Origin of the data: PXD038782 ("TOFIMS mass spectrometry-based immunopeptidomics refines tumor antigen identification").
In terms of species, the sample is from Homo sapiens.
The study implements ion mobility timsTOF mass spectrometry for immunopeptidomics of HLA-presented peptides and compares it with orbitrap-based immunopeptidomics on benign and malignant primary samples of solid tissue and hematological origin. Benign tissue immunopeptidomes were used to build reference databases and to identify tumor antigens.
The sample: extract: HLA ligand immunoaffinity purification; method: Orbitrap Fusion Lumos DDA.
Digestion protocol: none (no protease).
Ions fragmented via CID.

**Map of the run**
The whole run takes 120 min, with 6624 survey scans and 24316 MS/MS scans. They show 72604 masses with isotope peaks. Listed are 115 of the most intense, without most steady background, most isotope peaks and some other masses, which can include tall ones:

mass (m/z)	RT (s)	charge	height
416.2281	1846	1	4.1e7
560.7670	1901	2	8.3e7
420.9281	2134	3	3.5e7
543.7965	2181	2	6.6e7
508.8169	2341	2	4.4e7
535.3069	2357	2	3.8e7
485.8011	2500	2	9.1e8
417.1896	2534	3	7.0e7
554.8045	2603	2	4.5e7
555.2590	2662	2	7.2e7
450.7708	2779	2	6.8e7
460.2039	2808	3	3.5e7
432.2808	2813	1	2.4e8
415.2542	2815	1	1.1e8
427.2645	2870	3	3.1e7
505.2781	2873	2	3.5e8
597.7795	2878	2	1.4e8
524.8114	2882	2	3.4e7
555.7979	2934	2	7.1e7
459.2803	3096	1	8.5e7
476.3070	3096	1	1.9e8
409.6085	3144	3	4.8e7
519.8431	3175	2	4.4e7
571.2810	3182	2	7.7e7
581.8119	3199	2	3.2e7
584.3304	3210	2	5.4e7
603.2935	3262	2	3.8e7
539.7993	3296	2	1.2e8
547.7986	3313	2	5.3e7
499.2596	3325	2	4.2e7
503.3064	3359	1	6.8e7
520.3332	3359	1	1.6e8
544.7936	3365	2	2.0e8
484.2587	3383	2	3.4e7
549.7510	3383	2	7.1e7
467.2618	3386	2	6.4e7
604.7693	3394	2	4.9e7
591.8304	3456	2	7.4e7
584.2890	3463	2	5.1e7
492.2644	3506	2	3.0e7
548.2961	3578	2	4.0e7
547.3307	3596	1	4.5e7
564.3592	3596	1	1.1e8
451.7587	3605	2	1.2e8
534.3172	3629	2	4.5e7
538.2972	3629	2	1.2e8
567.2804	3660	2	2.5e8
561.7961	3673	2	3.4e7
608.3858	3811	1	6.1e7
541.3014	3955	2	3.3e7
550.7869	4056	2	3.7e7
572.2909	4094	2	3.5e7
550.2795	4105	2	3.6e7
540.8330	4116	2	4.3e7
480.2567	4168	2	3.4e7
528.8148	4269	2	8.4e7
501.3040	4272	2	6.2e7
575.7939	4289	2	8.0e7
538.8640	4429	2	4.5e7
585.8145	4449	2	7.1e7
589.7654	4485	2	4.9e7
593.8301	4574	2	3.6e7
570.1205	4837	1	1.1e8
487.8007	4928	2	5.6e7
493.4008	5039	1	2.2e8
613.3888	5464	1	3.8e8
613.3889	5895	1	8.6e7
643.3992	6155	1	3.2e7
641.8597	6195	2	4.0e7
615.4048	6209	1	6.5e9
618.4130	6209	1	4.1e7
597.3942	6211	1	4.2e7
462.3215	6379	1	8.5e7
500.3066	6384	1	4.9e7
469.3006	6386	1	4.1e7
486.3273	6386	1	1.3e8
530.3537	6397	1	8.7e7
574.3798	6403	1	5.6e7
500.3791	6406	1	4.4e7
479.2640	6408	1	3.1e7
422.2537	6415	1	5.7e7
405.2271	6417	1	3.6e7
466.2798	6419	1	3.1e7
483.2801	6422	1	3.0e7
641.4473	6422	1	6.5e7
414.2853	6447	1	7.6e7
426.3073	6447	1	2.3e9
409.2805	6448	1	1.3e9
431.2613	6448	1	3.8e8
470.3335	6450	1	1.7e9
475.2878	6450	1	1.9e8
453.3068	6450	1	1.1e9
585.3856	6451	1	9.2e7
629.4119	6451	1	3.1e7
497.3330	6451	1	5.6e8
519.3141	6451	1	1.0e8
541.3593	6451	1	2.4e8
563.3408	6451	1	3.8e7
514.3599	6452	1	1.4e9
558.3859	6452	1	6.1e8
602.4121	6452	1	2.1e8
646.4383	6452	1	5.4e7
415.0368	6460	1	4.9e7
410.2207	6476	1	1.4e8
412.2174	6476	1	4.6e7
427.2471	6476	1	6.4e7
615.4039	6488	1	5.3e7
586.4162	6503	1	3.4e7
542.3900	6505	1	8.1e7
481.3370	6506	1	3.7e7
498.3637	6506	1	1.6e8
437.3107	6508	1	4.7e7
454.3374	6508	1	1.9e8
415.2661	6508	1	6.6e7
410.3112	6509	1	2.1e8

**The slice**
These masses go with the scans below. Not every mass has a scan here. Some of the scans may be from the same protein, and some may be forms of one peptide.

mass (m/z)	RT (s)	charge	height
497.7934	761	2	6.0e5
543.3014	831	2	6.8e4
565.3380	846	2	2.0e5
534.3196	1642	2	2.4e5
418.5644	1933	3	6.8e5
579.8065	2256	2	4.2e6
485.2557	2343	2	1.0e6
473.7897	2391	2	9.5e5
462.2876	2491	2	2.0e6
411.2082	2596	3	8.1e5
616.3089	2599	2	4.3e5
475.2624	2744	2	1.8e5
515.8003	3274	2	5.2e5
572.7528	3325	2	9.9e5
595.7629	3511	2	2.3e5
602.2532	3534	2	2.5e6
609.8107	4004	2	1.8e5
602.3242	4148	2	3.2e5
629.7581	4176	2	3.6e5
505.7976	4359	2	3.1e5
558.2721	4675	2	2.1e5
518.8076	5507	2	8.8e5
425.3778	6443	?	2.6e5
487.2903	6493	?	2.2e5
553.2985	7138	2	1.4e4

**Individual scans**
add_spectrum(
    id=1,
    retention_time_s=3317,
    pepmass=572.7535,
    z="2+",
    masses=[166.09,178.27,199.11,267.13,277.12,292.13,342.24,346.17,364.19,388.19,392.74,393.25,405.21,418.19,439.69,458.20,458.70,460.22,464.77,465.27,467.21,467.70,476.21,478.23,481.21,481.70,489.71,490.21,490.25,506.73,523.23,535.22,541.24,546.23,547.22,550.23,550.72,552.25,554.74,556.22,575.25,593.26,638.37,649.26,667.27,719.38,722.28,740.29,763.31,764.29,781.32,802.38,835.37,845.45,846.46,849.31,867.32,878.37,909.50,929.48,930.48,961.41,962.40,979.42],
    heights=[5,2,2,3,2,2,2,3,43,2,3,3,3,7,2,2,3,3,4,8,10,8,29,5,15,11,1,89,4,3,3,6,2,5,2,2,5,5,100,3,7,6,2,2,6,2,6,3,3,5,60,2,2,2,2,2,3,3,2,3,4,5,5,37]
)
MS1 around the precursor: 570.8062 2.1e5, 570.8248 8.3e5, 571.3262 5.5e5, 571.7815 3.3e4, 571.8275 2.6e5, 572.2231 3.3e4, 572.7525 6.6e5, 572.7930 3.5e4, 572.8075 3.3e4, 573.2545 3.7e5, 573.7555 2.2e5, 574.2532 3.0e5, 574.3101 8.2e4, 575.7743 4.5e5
Assignments: y1 +F (166.09); y2 +T (267.13); y3 +P (364.19); y4 +N (478.23); y5 +D (593.26); y6 +M(+15.99) (740.29); b2 +QY (292.13); b3 +L (405.21); b4 +M(+15.99) (552.25); b5 +D (667.27); b6 +N (781.32); b7 +P (878.37); b8 +T (979.42); y3-H2O (346.17); y4-H2O (460.22); y5-H2O (575.25); y6-H2O (722.28); y7-H2O (835.37); b3-NH3 (388.19); b4-NH3 (535.22); b5-H2O (649.26); b6-H2O (763.31); b6-NH3 (764.29); b8-H2O (961.41); b8-NH3 (962.40)
Top hit: QYLM(+15.99)DNPTF
Estimated probability: 99%
Other candidates: none

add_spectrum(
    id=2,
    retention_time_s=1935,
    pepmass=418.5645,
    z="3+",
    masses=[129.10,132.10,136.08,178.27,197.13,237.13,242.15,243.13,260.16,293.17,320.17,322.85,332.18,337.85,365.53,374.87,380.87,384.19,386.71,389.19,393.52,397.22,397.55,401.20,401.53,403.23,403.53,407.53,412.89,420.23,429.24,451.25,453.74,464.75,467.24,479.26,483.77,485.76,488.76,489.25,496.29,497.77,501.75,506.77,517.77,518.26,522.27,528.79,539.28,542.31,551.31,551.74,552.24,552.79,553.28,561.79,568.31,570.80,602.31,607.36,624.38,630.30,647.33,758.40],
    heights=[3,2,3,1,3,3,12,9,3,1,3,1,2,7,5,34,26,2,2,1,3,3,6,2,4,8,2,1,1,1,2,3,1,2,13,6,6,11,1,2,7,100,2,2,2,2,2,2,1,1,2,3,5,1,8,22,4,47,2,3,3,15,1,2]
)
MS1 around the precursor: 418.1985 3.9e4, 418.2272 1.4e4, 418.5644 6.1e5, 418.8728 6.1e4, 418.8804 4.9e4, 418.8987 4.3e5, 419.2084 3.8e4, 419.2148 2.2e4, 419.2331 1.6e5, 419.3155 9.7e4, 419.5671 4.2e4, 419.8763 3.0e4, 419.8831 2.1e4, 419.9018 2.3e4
Assignments: y1 +L (132.10); y2 +Q (260.16); y3 +H (397.22); y4 +V (496.29); y5 +K (624.38); b2 +RY (320.17); b3 +F (467.24); b4 +Y (630.30); b5 +K (758.40); b6(2+) +V (429.24); b7(2+) +H (497.77); b8(2+) +Q (561.79); y2-H2O (242.15); y2-NH3 (243.13); y4-NH3 (479.26); y5-NH3 (607.36); b6-H2O(2+) (420.23); b7-H2O(2+) (488.76); b7-NH3(2+) (489.25); b8-H2O(2+) (552.79); b8-NH3(2+) (553.28); a4 (602.31); precursor-NH3(3+) (412.89); internal VH (237.13); immonium Y (136.08)
Top hit: RYFYKVHQL
Estimated probability: 99%
Other candidates: none

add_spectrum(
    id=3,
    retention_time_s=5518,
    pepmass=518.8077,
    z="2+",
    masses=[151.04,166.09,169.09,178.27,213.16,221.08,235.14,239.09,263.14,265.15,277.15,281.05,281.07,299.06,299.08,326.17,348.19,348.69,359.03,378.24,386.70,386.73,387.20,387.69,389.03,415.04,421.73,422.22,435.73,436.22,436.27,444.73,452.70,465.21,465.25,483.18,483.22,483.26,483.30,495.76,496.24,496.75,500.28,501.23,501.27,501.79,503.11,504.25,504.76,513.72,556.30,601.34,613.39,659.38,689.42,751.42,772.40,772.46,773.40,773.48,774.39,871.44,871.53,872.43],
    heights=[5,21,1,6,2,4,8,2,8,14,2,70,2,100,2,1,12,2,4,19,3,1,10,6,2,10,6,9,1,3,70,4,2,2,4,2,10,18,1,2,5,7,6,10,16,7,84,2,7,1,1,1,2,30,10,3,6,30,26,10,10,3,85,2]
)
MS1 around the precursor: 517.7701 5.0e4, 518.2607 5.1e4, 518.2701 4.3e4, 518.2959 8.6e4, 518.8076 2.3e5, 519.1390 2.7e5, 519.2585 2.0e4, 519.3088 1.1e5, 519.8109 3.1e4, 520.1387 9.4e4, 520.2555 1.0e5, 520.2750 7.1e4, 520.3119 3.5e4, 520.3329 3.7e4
Assignments: y1 +F (166.09); y2 +V (265.15); y3 +L (378.24); y6 +PTL (689.42); b2 +IY (277.15); b3 +A (348.19); b6 +PTL (659.38); b7 +L (772.46); b8 +V (871.53)
Top hit: IYAPTLLVF
Estimated probability: 99%
Other candidates: none

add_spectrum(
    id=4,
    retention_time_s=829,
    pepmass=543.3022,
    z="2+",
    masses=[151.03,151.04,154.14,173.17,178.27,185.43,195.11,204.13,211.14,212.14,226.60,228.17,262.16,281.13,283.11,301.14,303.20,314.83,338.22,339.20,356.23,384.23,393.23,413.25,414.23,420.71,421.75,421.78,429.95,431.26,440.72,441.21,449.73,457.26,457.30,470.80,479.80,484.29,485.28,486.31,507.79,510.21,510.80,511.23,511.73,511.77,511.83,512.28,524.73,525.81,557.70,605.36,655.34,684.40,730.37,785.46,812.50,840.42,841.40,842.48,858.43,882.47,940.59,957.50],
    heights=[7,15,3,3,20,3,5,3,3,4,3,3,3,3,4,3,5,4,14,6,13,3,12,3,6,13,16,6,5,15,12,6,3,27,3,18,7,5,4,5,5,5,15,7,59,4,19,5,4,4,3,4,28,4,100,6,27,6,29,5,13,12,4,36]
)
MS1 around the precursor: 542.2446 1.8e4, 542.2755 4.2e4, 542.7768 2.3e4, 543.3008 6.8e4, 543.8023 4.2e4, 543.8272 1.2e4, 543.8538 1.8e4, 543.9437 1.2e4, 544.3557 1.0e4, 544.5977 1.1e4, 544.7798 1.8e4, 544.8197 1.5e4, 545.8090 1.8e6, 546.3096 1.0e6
Assignments: y2 +GK (204.13); y3 +V (303.20); y4 +Q (431.26); y7 +PSD (730.37); y8 +Q (858.43); y9 +V (957.50); b2 +KV (228.17); b3 +Q (356.23); b6 +PSD (655.34); b8 +QV (882.47); y4-H2O (413.25); y4-NH3 (414.23); y8-H2O (840.42); y8-NH3 (841.40); y8-H2O(2+) (420.71); b2-NH3 (211.14); b3-H2O (338.22); b3-NH3 (339.20)
Top hit: KVQPSDQVGK
Estimated probability: 99%
Other candidates: none

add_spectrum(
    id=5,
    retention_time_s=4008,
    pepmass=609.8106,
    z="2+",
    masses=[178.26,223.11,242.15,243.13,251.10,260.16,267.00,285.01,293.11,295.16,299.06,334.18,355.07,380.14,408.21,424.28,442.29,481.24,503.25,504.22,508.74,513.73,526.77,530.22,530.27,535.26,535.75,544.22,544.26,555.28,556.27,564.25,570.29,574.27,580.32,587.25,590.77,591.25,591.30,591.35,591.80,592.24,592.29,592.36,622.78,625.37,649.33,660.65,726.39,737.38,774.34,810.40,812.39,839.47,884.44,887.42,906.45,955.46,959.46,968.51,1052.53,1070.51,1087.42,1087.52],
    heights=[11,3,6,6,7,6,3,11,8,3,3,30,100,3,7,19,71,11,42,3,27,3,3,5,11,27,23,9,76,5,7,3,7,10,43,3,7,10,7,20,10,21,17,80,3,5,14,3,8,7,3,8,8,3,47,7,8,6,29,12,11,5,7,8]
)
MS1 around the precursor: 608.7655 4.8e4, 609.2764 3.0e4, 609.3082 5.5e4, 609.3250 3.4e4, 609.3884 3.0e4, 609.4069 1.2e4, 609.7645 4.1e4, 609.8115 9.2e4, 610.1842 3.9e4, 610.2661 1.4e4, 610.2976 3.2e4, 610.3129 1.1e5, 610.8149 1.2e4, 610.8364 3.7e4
Assignments: y2 +QI (260.16); y4 +YF (570.29); y5 +R (726.39); y6 +L (839.47); y7 +E (968.51); b2 +SY (251.10); b3 +E (380.14); b5 +LR (649.33); b6 +Y (812.39); b7 +F (959.46); b8 +Q (1087.52); b8(2+) (544.26); y2-H2O (242.15); y2-NH3 (243.13); b8-H2O(2+) (535.26); b8-NH3(2+) (535.75); a2 (223.11); internal LRYF (580.32)
Top hit: SYELRYFQI
Estimated probability: 99%
Other candidates: none

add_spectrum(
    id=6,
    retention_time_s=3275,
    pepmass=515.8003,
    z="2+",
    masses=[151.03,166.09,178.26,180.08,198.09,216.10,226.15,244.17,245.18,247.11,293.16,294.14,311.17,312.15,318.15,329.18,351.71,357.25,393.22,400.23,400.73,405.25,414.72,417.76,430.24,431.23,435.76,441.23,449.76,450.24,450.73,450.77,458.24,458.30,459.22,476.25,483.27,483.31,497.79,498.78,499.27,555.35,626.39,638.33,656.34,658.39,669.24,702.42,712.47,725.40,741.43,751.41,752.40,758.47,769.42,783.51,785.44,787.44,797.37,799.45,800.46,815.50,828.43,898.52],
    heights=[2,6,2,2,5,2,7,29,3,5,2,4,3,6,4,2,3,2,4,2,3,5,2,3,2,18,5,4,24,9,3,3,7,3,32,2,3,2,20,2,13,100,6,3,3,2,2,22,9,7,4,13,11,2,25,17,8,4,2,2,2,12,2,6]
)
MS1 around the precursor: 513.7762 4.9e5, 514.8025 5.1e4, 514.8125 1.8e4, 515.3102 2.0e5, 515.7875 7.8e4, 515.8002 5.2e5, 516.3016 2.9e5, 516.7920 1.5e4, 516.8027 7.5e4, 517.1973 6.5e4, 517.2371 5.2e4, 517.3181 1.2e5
Assignments: y2 +PK (244.17); y3 +I (357.25); y4 +T (458.30); y5 +P (555.35); y6 +F (702.42); y6(2+) (351.71); y7 +I (815.50); b2 +QS (216.10); b3 +I (329.18); b4 +F (476.25); b7 +PTI (787.44); y2-H2O (226.15); b2-H2O (198.09); b3-H2O (311.17); b3-NH3 (312.15); b4-H2O (458.24); b4-NH3 (459.22); b6-H2O (656.34); b7-H2O (769.42)
Top hit: QSIFPTIPK
Estimated probability: 99%
Other candidates: none

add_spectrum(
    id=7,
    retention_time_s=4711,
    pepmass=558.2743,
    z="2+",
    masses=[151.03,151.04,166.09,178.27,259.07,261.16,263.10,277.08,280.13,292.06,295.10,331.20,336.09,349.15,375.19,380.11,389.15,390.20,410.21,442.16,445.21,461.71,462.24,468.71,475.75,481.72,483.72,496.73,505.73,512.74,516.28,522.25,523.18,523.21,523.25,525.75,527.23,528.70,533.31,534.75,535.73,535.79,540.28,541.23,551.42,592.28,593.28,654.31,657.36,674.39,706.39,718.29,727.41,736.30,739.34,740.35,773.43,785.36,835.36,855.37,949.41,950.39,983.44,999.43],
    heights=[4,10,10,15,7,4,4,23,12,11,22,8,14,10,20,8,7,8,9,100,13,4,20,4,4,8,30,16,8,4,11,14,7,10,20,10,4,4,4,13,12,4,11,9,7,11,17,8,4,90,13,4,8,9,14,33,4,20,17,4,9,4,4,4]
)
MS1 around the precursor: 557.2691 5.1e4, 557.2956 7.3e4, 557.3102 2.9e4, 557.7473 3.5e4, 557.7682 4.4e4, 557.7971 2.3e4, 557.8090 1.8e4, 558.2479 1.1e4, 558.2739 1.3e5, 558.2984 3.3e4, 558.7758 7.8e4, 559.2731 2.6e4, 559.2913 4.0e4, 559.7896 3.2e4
Assignments: y2 +EM(+15.99) (295.10); y3 +F (442.16); y5 +VI (654.31); b3 +NYA (349.15); b4 +L (462.24); b6 +VI (674.39); y2-H2O (277.08); b4-NH3 (445.21); b6-NH3 (657.36); internal IFE (390.20)
Top hit: NYALVIFEM(+15.99)
Estimated probability: 75%
Other candidates: none
Likely also present: M(+15.99)YPAIFDQL, 2+, precursor 557.27. Ions: y3 (375.19); y4 (522.25); b5 (592.28); b6 (739.34)

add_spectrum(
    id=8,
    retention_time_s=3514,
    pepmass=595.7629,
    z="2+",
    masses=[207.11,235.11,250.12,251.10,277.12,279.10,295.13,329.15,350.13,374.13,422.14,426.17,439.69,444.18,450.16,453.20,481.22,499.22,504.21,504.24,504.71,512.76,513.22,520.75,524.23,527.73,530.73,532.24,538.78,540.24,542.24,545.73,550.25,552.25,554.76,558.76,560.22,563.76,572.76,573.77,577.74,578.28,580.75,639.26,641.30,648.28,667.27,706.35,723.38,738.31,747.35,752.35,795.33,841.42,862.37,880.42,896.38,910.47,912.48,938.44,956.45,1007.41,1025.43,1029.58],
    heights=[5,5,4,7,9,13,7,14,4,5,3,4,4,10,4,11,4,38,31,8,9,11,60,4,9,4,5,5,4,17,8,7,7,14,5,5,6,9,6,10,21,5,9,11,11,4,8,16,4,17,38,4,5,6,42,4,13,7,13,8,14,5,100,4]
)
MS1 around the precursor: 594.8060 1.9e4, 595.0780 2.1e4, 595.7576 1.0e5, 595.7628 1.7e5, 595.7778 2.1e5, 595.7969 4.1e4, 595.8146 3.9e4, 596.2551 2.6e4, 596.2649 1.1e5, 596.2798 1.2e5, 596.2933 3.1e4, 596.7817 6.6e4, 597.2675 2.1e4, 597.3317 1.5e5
Assignments: y2 +YF (329.15); y3 +D (444.18); y7 (880.42); b5 (648.28); b6 +V (747.35); b7 +D (862.37); b8 +Y (1025.43); b8(2+) (513.22); y3-H2O (426.17); b8-H2O(2+) (504.21); precursor-CH4SO(2+) (563.76); internal YS (251.10); internal DY (279.10)
Top hit: M(+15.99)YSHLVDYF
Estimated probability: 99%
Other candidates: none

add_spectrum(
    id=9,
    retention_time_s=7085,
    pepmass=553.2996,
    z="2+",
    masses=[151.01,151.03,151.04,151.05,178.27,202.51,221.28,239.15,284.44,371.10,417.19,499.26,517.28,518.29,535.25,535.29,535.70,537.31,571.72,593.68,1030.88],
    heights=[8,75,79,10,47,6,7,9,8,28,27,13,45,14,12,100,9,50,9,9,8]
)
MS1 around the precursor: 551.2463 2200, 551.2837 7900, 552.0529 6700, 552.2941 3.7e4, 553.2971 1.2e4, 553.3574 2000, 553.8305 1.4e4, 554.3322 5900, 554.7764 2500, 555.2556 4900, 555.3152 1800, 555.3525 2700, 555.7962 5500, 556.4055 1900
Assignments: -
Top hit: no peptide assigned

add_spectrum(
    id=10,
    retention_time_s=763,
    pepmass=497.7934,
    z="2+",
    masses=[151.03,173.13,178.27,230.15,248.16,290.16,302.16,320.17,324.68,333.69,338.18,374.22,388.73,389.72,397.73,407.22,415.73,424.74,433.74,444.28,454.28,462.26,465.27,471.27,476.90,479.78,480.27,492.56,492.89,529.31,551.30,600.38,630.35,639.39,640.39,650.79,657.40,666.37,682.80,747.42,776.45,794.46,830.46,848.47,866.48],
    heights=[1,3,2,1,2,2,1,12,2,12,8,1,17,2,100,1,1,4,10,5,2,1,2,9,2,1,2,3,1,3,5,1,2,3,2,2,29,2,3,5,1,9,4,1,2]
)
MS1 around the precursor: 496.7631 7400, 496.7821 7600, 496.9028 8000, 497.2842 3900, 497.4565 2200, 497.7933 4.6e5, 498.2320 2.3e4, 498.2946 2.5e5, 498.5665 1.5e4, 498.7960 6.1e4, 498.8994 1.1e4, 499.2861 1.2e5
Assignments: y2 +TK (248.16); y4 +PV (444.28); y5 +R (600.38); y6 +G (657.40); y7 +H (794.46); y7(2+) (397.73); y8(2+) +I (454.28); b3 +SIH (338.18); b5 +GR (551.30); b6(2+) +P (324.68); b7 +V (747.42); b7(2+) (374.22); b8 +T (848.47); b8(2+) (424.74); y2-H2O (230.15); y6-H2O (639.39); y7-H2O (776.45); y7-H2O(2+) (388.73); b3-H2O (320.17); b6-H2O (630.35); b8-H2O (830.46); b8-H2O(2+) (415.73); a2 (173.13)
Top hit: SIHGRPVTK
Estimated probability: 99%
Other candidates: none

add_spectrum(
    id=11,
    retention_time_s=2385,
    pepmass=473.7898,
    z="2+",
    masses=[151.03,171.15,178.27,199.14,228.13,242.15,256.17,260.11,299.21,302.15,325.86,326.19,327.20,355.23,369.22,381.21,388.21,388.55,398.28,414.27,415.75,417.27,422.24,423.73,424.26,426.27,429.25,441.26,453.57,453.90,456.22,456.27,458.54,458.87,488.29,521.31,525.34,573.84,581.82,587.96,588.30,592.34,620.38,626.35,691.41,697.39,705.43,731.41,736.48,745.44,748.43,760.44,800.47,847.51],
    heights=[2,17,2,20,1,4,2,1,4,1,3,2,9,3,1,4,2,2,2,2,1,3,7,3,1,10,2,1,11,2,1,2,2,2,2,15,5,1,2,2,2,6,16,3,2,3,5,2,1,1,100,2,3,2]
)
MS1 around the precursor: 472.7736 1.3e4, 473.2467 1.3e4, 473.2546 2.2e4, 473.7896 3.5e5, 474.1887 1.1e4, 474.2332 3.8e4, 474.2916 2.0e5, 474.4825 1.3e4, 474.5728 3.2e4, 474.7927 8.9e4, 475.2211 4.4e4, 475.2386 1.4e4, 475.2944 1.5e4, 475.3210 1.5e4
Assignments: y3 +FQK (422.24); y4 +V (521.31); y5 +V (620.38); y6 +A (691.41); y7 +G (748.43); y8 +V (847.51); y8(2+) (424.26); b2 +VV (199.14); b3 +G (256.17); b4 +A (327.20); b5 +V (426.27); b6 +V (525.34); b8 +FQ (800.47); y7-NH3 (731.41); a2 (171.15); a4 (299.21); a5 (398.28); internal VGA (228.13)
Top hit: VVGAVVFQK
Estimated probability: 99%
Other candidates: none

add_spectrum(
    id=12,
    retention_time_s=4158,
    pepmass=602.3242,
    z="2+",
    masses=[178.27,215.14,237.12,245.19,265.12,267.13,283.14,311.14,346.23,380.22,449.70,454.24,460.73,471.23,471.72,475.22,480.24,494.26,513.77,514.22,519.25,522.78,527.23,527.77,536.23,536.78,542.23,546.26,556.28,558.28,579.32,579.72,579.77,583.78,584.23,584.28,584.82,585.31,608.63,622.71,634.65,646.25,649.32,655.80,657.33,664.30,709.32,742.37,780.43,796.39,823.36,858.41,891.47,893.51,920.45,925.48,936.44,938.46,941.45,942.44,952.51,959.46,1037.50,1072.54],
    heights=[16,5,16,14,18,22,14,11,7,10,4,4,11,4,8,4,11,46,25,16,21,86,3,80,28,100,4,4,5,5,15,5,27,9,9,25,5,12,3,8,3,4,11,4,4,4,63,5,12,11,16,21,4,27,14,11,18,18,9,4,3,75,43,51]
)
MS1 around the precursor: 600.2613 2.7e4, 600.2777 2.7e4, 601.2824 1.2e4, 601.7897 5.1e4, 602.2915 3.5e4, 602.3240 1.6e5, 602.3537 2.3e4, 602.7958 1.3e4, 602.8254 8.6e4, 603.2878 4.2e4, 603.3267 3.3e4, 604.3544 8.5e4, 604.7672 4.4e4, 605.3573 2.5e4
Assignments: y2 +LL (245.19); y3 +T (346.23); y6 +RDY (780.43); y7 +I (893.51); b2 +FY (311.14); b6 (858.41); b7 +T (959.46); b7(2+) (480.24); b8 +L (1072.54); b8(2+) (536.78); b7-H2O (941.45); b7-NH3 (942.44); b7-H2O(2+) (471.23); b7-NH3(2+) (471.72); b8-H2O(2+) (527.77); a2 (283.14)
Top hit: FYIRDYTLL
Estimated probability: 99%
Other candidates: none

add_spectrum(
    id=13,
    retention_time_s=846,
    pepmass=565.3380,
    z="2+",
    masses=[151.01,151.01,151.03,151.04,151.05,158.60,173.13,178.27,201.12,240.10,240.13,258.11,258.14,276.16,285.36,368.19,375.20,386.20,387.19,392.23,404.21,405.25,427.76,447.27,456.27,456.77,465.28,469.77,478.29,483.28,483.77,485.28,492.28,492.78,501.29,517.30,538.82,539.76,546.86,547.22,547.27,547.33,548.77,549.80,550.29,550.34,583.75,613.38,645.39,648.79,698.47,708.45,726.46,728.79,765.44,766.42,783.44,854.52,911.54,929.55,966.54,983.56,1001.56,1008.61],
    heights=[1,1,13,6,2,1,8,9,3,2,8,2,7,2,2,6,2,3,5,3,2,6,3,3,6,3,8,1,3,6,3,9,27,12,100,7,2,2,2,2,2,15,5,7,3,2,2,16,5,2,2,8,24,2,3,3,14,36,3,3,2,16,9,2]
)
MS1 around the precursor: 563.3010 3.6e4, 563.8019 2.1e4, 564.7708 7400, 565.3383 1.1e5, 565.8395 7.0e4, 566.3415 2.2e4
Assignments: y2 +EK (276.16); y3 +Q (404.21); y4 +L (517.30); y5 +K (645.39); y7 +QR (929.55); y7(2+) (465.28); b2 +SI (201.12); b4 +QR (485.28); b5 +K (613.38); b6 +L (726.46); b7 +Q (854.52); b7(2+) (427.76); b8 +E (983.56); b8(2+) (492.28); y2-H2O (258.14); y3-H2O (386.20); y3-NH3 (387.19); y7-H2O (911.54); y7-H2O(2+) (456.27); y7-NH3(2+) (456.77); b6-H2O (708.45); b8-NH3 (966.54); b8-H2O(2+) (483.28); b8-NH3(2+) (483.77); a2 (173.13); a6 (698.47); internal QE-H2O (240.10); internal QE (258.11)
Top hit: SIQRKLQEK
Estimated probability: 99%
Other candidates: none

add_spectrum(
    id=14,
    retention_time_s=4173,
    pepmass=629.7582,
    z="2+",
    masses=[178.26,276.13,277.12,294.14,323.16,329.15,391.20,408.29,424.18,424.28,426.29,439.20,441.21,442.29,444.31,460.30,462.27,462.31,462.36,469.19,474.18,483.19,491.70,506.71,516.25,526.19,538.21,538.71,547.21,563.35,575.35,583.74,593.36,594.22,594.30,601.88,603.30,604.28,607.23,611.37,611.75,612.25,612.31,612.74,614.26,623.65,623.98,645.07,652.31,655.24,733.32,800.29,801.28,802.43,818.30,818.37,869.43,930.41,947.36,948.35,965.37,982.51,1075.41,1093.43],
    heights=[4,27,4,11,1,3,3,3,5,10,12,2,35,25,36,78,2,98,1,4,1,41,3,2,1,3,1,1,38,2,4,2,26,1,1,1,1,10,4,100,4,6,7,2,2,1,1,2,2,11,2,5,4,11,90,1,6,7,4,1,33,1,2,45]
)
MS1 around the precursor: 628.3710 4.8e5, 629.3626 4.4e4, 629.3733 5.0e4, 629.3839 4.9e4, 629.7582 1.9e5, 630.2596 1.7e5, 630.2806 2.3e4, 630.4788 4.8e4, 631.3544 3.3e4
Assignments: y2 +QF (294.14); y3 +F (441.21); y4 +Y (604.28); y5 +E (733.32); b4 (526.19); b5 +E (655.24); b6 +Y (818.30); b7 +F (965.37); b8 +Q (1093.43); y2-H2O (276.13); y2-NH3 (277.12); y3-NH3 (424.18); b6-H2O (800.29); b6-NH3 (801.28); b7-H2O (947.36); b7-NH3 (948.35); b8-H2O (1075.41); internal YFQ (439.20)
Top hit: QYSM(+15.99)EYFQF
Estimated probability: 99%
Other candidates: none

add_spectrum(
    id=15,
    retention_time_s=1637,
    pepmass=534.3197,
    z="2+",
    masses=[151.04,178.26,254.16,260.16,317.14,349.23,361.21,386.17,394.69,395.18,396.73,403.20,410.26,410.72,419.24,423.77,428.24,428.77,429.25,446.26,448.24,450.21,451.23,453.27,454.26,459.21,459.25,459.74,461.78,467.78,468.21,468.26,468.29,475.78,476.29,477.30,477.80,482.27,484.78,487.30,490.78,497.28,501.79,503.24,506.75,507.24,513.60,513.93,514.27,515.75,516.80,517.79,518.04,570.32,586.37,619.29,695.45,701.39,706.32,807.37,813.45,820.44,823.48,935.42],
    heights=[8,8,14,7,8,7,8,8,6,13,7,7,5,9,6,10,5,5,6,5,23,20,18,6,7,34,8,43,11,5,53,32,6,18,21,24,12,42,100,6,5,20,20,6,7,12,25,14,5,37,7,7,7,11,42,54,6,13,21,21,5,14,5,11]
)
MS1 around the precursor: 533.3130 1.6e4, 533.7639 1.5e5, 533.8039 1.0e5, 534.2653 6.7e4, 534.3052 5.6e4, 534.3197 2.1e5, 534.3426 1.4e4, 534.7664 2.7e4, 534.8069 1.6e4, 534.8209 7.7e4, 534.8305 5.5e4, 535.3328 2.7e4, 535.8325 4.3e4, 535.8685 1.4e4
Assignments: y5 (586.37); y6 +D (701.39); y7(2+) +R (429.25); b4 (482.27); b7(2+) +RQA (419.24); b8(2+) +L (475.78); b3-H2O (349.23); b7-NH3 (820.44); b7-NH3(2+) (410.72)
Top hit: LPRDRQALV
Estimated probability: 95%
Other candidates: none

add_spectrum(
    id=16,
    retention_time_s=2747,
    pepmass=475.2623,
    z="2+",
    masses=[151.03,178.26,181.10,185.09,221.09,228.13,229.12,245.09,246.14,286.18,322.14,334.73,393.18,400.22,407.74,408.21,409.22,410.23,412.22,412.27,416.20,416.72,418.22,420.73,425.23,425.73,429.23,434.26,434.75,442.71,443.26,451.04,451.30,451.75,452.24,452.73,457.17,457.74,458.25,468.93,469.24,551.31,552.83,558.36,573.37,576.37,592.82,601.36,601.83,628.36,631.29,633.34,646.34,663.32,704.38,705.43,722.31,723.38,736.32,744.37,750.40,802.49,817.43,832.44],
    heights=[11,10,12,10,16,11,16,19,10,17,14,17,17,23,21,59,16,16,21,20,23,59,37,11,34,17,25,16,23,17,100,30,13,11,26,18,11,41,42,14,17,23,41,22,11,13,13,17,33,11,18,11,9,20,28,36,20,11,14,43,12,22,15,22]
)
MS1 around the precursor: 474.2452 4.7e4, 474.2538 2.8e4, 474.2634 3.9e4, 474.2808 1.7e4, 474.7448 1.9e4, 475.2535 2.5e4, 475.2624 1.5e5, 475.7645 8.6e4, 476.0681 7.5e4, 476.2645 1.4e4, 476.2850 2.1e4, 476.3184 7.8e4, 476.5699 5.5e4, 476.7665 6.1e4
Assignments: y2 +QV (246.14); y5 +KLA (558.36); y6 +F (705.43); y7 +P (802.49); b2 +M(+15.99)P (245.09); b5 +FKL (633.34); b6 +A (704.38); b7 +Q (832.44); b7(2+) (416.72); y2-H2O (228.13); y2-NH3 (229.12); b2-CH4SO (181.10); b7-NH3(2+) (408.21); precursor-CH4SO(2+) (443.26)
Top hit: M(+15.99)PFKLAQV
Estimated probability: 99%
Other candidates: none

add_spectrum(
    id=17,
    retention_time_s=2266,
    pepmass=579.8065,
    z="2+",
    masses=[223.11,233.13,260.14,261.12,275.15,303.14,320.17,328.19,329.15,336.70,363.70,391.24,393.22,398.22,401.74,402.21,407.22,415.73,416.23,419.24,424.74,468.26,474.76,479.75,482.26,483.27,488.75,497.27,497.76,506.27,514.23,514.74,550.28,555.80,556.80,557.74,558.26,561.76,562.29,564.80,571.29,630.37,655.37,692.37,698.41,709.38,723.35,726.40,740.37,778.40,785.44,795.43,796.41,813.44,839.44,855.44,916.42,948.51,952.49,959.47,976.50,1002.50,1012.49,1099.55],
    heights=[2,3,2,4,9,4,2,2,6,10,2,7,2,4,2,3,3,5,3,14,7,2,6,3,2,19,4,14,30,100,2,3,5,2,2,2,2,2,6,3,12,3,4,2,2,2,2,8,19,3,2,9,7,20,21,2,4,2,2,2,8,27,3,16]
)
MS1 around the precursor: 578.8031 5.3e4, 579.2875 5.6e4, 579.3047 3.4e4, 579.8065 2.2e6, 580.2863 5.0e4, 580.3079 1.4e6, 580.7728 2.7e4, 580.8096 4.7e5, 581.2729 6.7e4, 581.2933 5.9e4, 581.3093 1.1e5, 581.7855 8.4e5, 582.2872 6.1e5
Assignments: y2 +YF (329.15); y6 (740.37); y7 +V (839.44); y8 +Y (1002.50); b2 +RY (320.17); b3 +V (419.24); b5(2+) +PR (336.70); b7(2+) +AS (415.73); b8(2+) +Y (497.27); y6-NH3 (723.35); b2-NH3 (303.14); b3-NH3 (402.21); b5-NH3 (655.37); b5-NH3(2+) (328.19); b6-NH3 (726.40); b6-NH3(2+) (363.70); b7-NH3 (813.44); b7-NH3(2+) (407.22); b8-NH3 (976.50); b8-NH3(2+) (488.75); a3 (391.24); precursor-NH3(2+) (571.29)
Top hit: RYVPRASYF
Estimated probability: 99%
Other candidates: none

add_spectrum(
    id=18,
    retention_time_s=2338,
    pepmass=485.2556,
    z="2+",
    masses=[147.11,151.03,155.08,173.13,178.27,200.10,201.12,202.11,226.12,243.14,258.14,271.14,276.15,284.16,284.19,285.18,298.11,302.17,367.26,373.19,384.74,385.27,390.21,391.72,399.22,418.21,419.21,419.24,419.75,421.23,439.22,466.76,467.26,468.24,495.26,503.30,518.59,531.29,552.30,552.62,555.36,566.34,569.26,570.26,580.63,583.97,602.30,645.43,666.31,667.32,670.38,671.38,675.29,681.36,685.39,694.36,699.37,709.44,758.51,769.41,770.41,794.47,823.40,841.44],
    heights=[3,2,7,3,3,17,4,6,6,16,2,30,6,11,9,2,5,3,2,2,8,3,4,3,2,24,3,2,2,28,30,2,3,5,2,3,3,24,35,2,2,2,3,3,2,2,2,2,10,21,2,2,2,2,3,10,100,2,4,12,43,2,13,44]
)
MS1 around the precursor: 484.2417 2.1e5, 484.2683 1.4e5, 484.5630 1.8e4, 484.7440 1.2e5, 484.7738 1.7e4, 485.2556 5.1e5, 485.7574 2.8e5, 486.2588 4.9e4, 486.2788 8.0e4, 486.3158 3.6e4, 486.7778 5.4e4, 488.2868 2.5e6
Assignments: y1 +K (147.11); y2 +E (276.15); y3 +Y (439.22); y4 +I (552.30); y5 +F (699.37); y6 +A (770.41); y7 +A (841.44); y7(2+) (421.23); b3 +GAA (200.10); b4 +A (271.14); b5 +F (418.21); b6 +I (531.29); b7 +Y (694.36); b8 +E (823.40); y2-H2O (258.14); y5-H2O (681.36); a4 (243.14); a5 (390.21); a6 (503.30); internal AFIY (495.26)
Top hit: GAAAFIYEK
Estimated probability: 99%
Other candidates: none

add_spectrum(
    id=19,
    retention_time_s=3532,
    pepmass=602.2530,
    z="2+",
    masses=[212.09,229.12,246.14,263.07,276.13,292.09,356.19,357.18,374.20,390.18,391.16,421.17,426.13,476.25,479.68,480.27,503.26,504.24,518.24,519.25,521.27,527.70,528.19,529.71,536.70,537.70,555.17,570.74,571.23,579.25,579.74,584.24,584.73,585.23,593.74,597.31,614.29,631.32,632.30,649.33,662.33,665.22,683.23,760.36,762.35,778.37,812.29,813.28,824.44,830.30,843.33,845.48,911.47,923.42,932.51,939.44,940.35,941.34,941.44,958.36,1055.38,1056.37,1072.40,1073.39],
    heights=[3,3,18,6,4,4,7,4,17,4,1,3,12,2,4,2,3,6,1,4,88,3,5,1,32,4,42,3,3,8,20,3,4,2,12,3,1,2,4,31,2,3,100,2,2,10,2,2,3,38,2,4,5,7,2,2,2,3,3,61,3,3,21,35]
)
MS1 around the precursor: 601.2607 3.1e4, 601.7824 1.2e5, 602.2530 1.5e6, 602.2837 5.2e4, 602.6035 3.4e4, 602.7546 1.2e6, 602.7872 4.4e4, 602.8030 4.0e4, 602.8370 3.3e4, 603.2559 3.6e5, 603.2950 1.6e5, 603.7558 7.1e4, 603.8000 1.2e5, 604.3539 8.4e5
Assignments: y2 +NI (246.14); y3 +Q (374.20); y4 +F (521.27); y5 +Q (649.33); y6 +E (778.37); y7 +Y (941.44); b2 +DM(+15.99) (263.07); b3 +Y (426.13); b4 +E (555.17); b5 +Q (683.23); b6 +F (830.30); b7 +Q (958.36); b8 +N (1072.40); y2-NH3 (229.12); y3-H2O (356.19); y3-NH3 (357.18); y4-H2O (503.26); y4-NH3 (504.24); y5-NH3 (632.30); y6-H2O (760.36); y7-H2O (923.42); b5-H2O (665.22); b6-H2O (812.29); b6-NH3 (813.28); b7-H2O (940.35); b7-NH3 (941.34); b8-NH3 (1055.38); precursor-NH3(2+) (593.74); internal QF (276.13); internal FQN (390.18); internal YEQ (421.17); internal QFQN (518.24)
Top hit: DM(+15.99)YEQFQNI
Estimated probability: 99%
Other candidates: none

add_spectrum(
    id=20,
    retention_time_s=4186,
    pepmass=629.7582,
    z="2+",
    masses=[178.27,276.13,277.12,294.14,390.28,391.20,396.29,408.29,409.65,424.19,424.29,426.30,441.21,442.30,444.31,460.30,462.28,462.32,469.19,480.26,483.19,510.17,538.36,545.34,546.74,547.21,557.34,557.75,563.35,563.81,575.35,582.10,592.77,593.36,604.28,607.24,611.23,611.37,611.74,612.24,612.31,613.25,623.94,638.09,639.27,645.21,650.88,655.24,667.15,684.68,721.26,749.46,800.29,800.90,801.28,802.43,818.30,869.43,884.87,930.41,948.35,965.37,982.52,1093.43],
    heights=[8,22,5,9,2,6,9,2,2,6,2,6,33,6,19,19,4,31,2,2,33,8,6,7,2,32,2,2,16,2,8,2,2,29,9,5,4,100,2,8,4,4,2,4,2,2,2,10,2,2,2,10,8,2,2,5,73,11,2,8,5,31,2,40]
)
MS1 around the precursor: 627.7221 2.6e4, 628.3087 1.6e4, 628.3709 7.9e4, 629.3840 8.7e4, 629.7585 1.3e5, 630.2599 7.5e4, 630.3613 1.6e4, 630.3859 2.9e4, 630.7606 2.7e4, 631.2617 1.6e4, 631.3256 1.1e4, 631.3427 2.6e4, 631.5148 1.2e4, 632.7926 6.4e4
Same precursor as scan 14 and at about the same time. Shared peaks include that scan's b5, b6, b7, b8, y2, y3 and y4.
Assignments: y2 +QF (294.14); y3 +F (441.21); y4 +Y (604.28); b5 (655.24); b6 +Y (818.30); b7 +F (965.37); b8 +Q (1093.43); y2-H2O (276.13); y2-NH3 (277.12); y3-NH3 (424.19); b6-H2O (800.29); b6-NH3 (801.28); b7-NH3 (948.35)
Top hit: QYSM(+15.99)EYFQF
Estimated probability: 99%
Other candidates: none

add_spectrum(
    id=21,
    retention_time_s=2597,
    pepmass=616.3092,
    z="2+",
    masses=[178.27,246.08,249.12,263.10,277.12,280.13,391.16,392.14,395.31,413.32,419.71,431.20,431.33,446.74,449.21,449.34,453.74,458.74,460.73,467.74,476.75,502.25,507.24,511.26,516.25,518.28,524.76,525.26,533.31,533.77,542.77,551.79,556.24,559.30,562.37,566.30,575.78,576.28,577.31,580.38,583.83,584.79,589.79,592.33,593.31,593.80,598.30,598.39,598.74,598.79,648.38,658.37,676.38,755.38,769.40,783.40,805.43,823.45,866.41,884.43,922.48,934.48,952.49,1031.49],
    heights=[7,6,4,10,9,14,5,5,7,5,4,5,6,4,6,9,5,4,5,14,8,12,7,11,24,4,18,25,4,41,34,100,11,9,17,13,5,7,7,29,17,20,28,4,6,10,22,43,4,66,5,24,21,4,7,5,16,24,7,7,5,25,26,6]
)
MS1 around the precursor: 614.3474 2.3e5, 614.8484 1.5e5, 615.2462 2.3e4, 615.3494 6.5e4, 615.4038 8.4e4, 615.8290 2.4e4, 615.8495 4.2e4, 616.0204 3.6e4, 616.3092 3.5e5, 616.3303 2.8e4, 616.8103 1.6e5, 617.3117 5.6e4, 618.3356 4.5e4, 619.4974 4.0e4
Assignments: y2 +NF (280.13); y4 +FE (556.24); y6 +KV (783.40); y8(2+) +YR (551.79); b3 +EYR (449.21); b4 +K (577.31); b5 +V (676.38); b6 +F (823.45); b7 +E (952.49); b7(2+) (476.75); b8(2+) +N (533.77); y2-NH3 (263.10); y3-H2O (391.16); y3-NH3 (392.14); y7-NH3 (922.48); b3-H2O (431.20); b4-H2O (559.30); b5-H2O (658.37); b6-H2O (805.43); b7-H2O (934.48); b7-H2O(2+) (467.74); b8-H2O(2+) (524.76); b8-NH3(2+) (525.26); a5 (648.38); internal FE-CO (249.12); internal FE (277.12)
Top hit: EYRKVFENF
Estimated probability: 99%
Other candidates: none

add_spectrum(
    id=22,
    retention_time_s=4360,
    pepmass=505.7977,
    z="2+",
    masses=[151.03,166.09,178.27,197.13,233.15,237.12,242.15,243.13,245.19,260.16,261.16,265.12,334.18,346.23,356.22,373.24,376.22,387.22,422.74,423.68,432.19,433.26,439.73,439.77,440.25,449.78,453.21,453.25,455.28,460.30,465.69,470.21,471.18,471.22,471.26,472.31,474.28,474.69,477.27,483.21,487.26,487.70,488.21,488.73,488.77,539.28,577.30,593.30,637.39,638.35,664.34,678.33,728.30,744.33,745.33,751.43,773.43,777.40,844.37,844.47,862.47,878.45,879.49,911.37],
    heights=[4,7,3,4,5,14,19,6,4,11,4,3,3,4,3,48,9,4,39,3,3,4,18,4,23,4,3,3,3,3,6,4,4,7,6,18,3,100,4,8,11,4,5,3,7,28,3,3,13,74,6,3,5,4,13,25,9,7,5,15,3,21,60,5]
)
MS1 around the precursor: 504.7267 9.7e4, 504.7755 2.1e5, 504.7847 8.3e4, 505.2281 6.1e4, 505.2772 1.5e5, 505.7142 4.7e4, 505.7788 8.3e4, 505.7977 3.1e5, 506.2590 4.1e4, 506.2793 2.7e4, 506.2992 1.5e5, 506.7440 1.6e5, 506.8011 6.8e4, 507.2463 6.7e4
Assignments: y2 +QI (260.16); y3 +L (373.24); y4 +V (472.31); b5 (539.28); b6 +V (638.35); b7 +L (751.43); b8 +Q (879.49); y2-H2O (242.15); y2-NH3 (243.13); y3-NH3 (356.22); y4-NH3 (455.28); b8-NH3 (862.47)
Top hit: LPNDVVLQI
Estimated probability: 99%
Other candidates: none

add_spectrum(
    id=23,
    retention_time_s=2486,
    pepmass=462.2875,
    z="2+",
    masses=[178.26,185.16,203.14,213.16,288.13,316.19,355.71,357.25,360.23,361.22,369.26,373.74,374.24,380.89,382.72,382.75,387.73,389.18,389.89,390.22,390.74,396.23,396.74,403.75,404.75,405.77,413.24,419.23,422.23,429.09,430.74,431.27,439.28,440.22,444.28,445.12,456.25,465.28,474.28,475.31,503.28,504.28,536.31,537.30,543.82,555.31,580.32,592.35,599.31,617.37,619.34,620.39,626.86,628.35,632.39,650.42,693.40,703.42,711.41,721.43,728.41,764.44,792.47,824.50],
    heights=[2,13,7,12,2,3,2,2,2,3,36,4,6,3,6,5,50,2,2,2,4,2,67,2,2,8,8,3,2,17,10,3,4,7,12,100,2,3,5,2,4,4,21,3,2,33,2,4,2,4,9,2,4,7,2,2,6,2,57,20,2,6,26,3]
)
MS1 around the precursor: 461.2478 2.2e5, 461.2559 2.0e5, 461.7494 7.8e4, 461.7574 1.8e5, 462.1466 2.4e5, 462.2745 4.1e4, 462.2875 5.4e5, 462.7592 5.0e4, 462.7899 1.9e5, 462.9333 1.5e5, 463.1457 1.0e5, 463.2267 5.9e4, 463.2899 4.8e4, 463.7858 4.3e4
Assignments: y2 +AL (203.14); y6 (555.31); y7 +R (711.41); y8 +L (824.50); b2 +VL (213.16); b3 +R (369.26); b6 +PPG (620.39); b7 +T (721.43); b7(2+) (361.22); b8 +A (792.47); b8(2+) (396.74); y6-H2O (537.30); y7-H2O (693.40); y8-H2O(2+) (403.75); b7-H2O (703.42); b8-H2O(2+) (387.73); a2 (185.16)
Top hit: VLRPPGTAL
Estimated probability: 95%
Other candidates: none

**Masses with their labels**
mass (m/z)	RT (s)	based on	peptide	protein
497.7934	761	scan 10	SIHGRPVTK	FAM13A
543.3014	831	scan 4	KVQPSDQVGK	CBS
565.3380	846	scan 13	SIQRKLQEK	FAM13A
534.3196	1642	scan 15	LPRDRQALV	CCND3
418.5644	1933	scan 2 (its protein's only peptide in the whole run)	RYFYKVHQL	BSDC1 (rests on one peptide)
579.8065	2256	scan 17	RYVPRASYF	CCND3
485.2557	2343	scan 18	GAAAFIYEK	TMEM176A
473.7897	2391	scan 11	VVGAVVFQK	LMAN2
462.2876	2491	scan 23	VLRPPGTAL	C2CD4A
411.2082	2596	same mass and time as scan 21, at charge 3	EYRKVFENF	IGF1R
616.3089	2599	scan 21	EYRKVFENF	IGF1R
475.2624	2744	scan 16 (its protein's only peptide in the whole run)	M(+15.99)PFKLAQV	CHST3 (rests on one peptide)
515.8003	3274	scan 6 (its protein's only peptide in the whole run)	QSIFPTIPK	TMEM242 (rests on one peptide)
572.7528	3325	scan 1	QYLM(+15.99)DNPTF	PRPF40A
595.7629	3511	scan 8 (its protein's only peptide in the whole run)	M(+15.99)YSHLVDYF	GNAQ (rests on one peptide)
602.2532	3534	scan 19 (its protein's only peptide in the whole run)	DM(+15.99)YEQFQNI	SRP54 (rests on one peptide)
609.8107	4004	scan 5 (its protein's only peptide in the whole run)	SYELRYFQI	RPL22 (rests on one peptide)
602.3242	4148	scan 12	FYIRDYTLL	TMEM176A
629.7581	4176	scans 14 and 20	QYSM(+15.99)EYFQF	USP9X
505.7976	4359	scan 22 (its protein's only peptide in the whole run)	LPNDVVLQI	REPS1 (rests on one peptide)
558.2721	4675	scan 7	NYALVIFEM(+15.99) (uncertain)	IGF1R (or a close relative), if the peptide is right
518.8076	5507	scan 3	IYAPTLLVF	DNAJC16
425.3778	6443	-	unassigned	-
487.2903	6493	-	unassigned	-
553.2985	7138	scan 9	unassigned	-

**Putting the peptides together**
- Scans 10 and 13: 2 peptides of Protein FAM13A (FAM13A, O94988). These scans cover residues 775-783 and 817-825 of its 1023 residues.
- Scans 12 and 18: 2 peptides of Transmembrane protein 176A (TMEM176A, Q96HP8). These scans cover residues 75-83 and 100-108 of its 235 residues.
- Scans 15 and 17: 2 peptides of G1/S-specific cyclin-D3 (CCND3, P30281). These scans cover residues 37-45 and 170-178 of its 292 residues.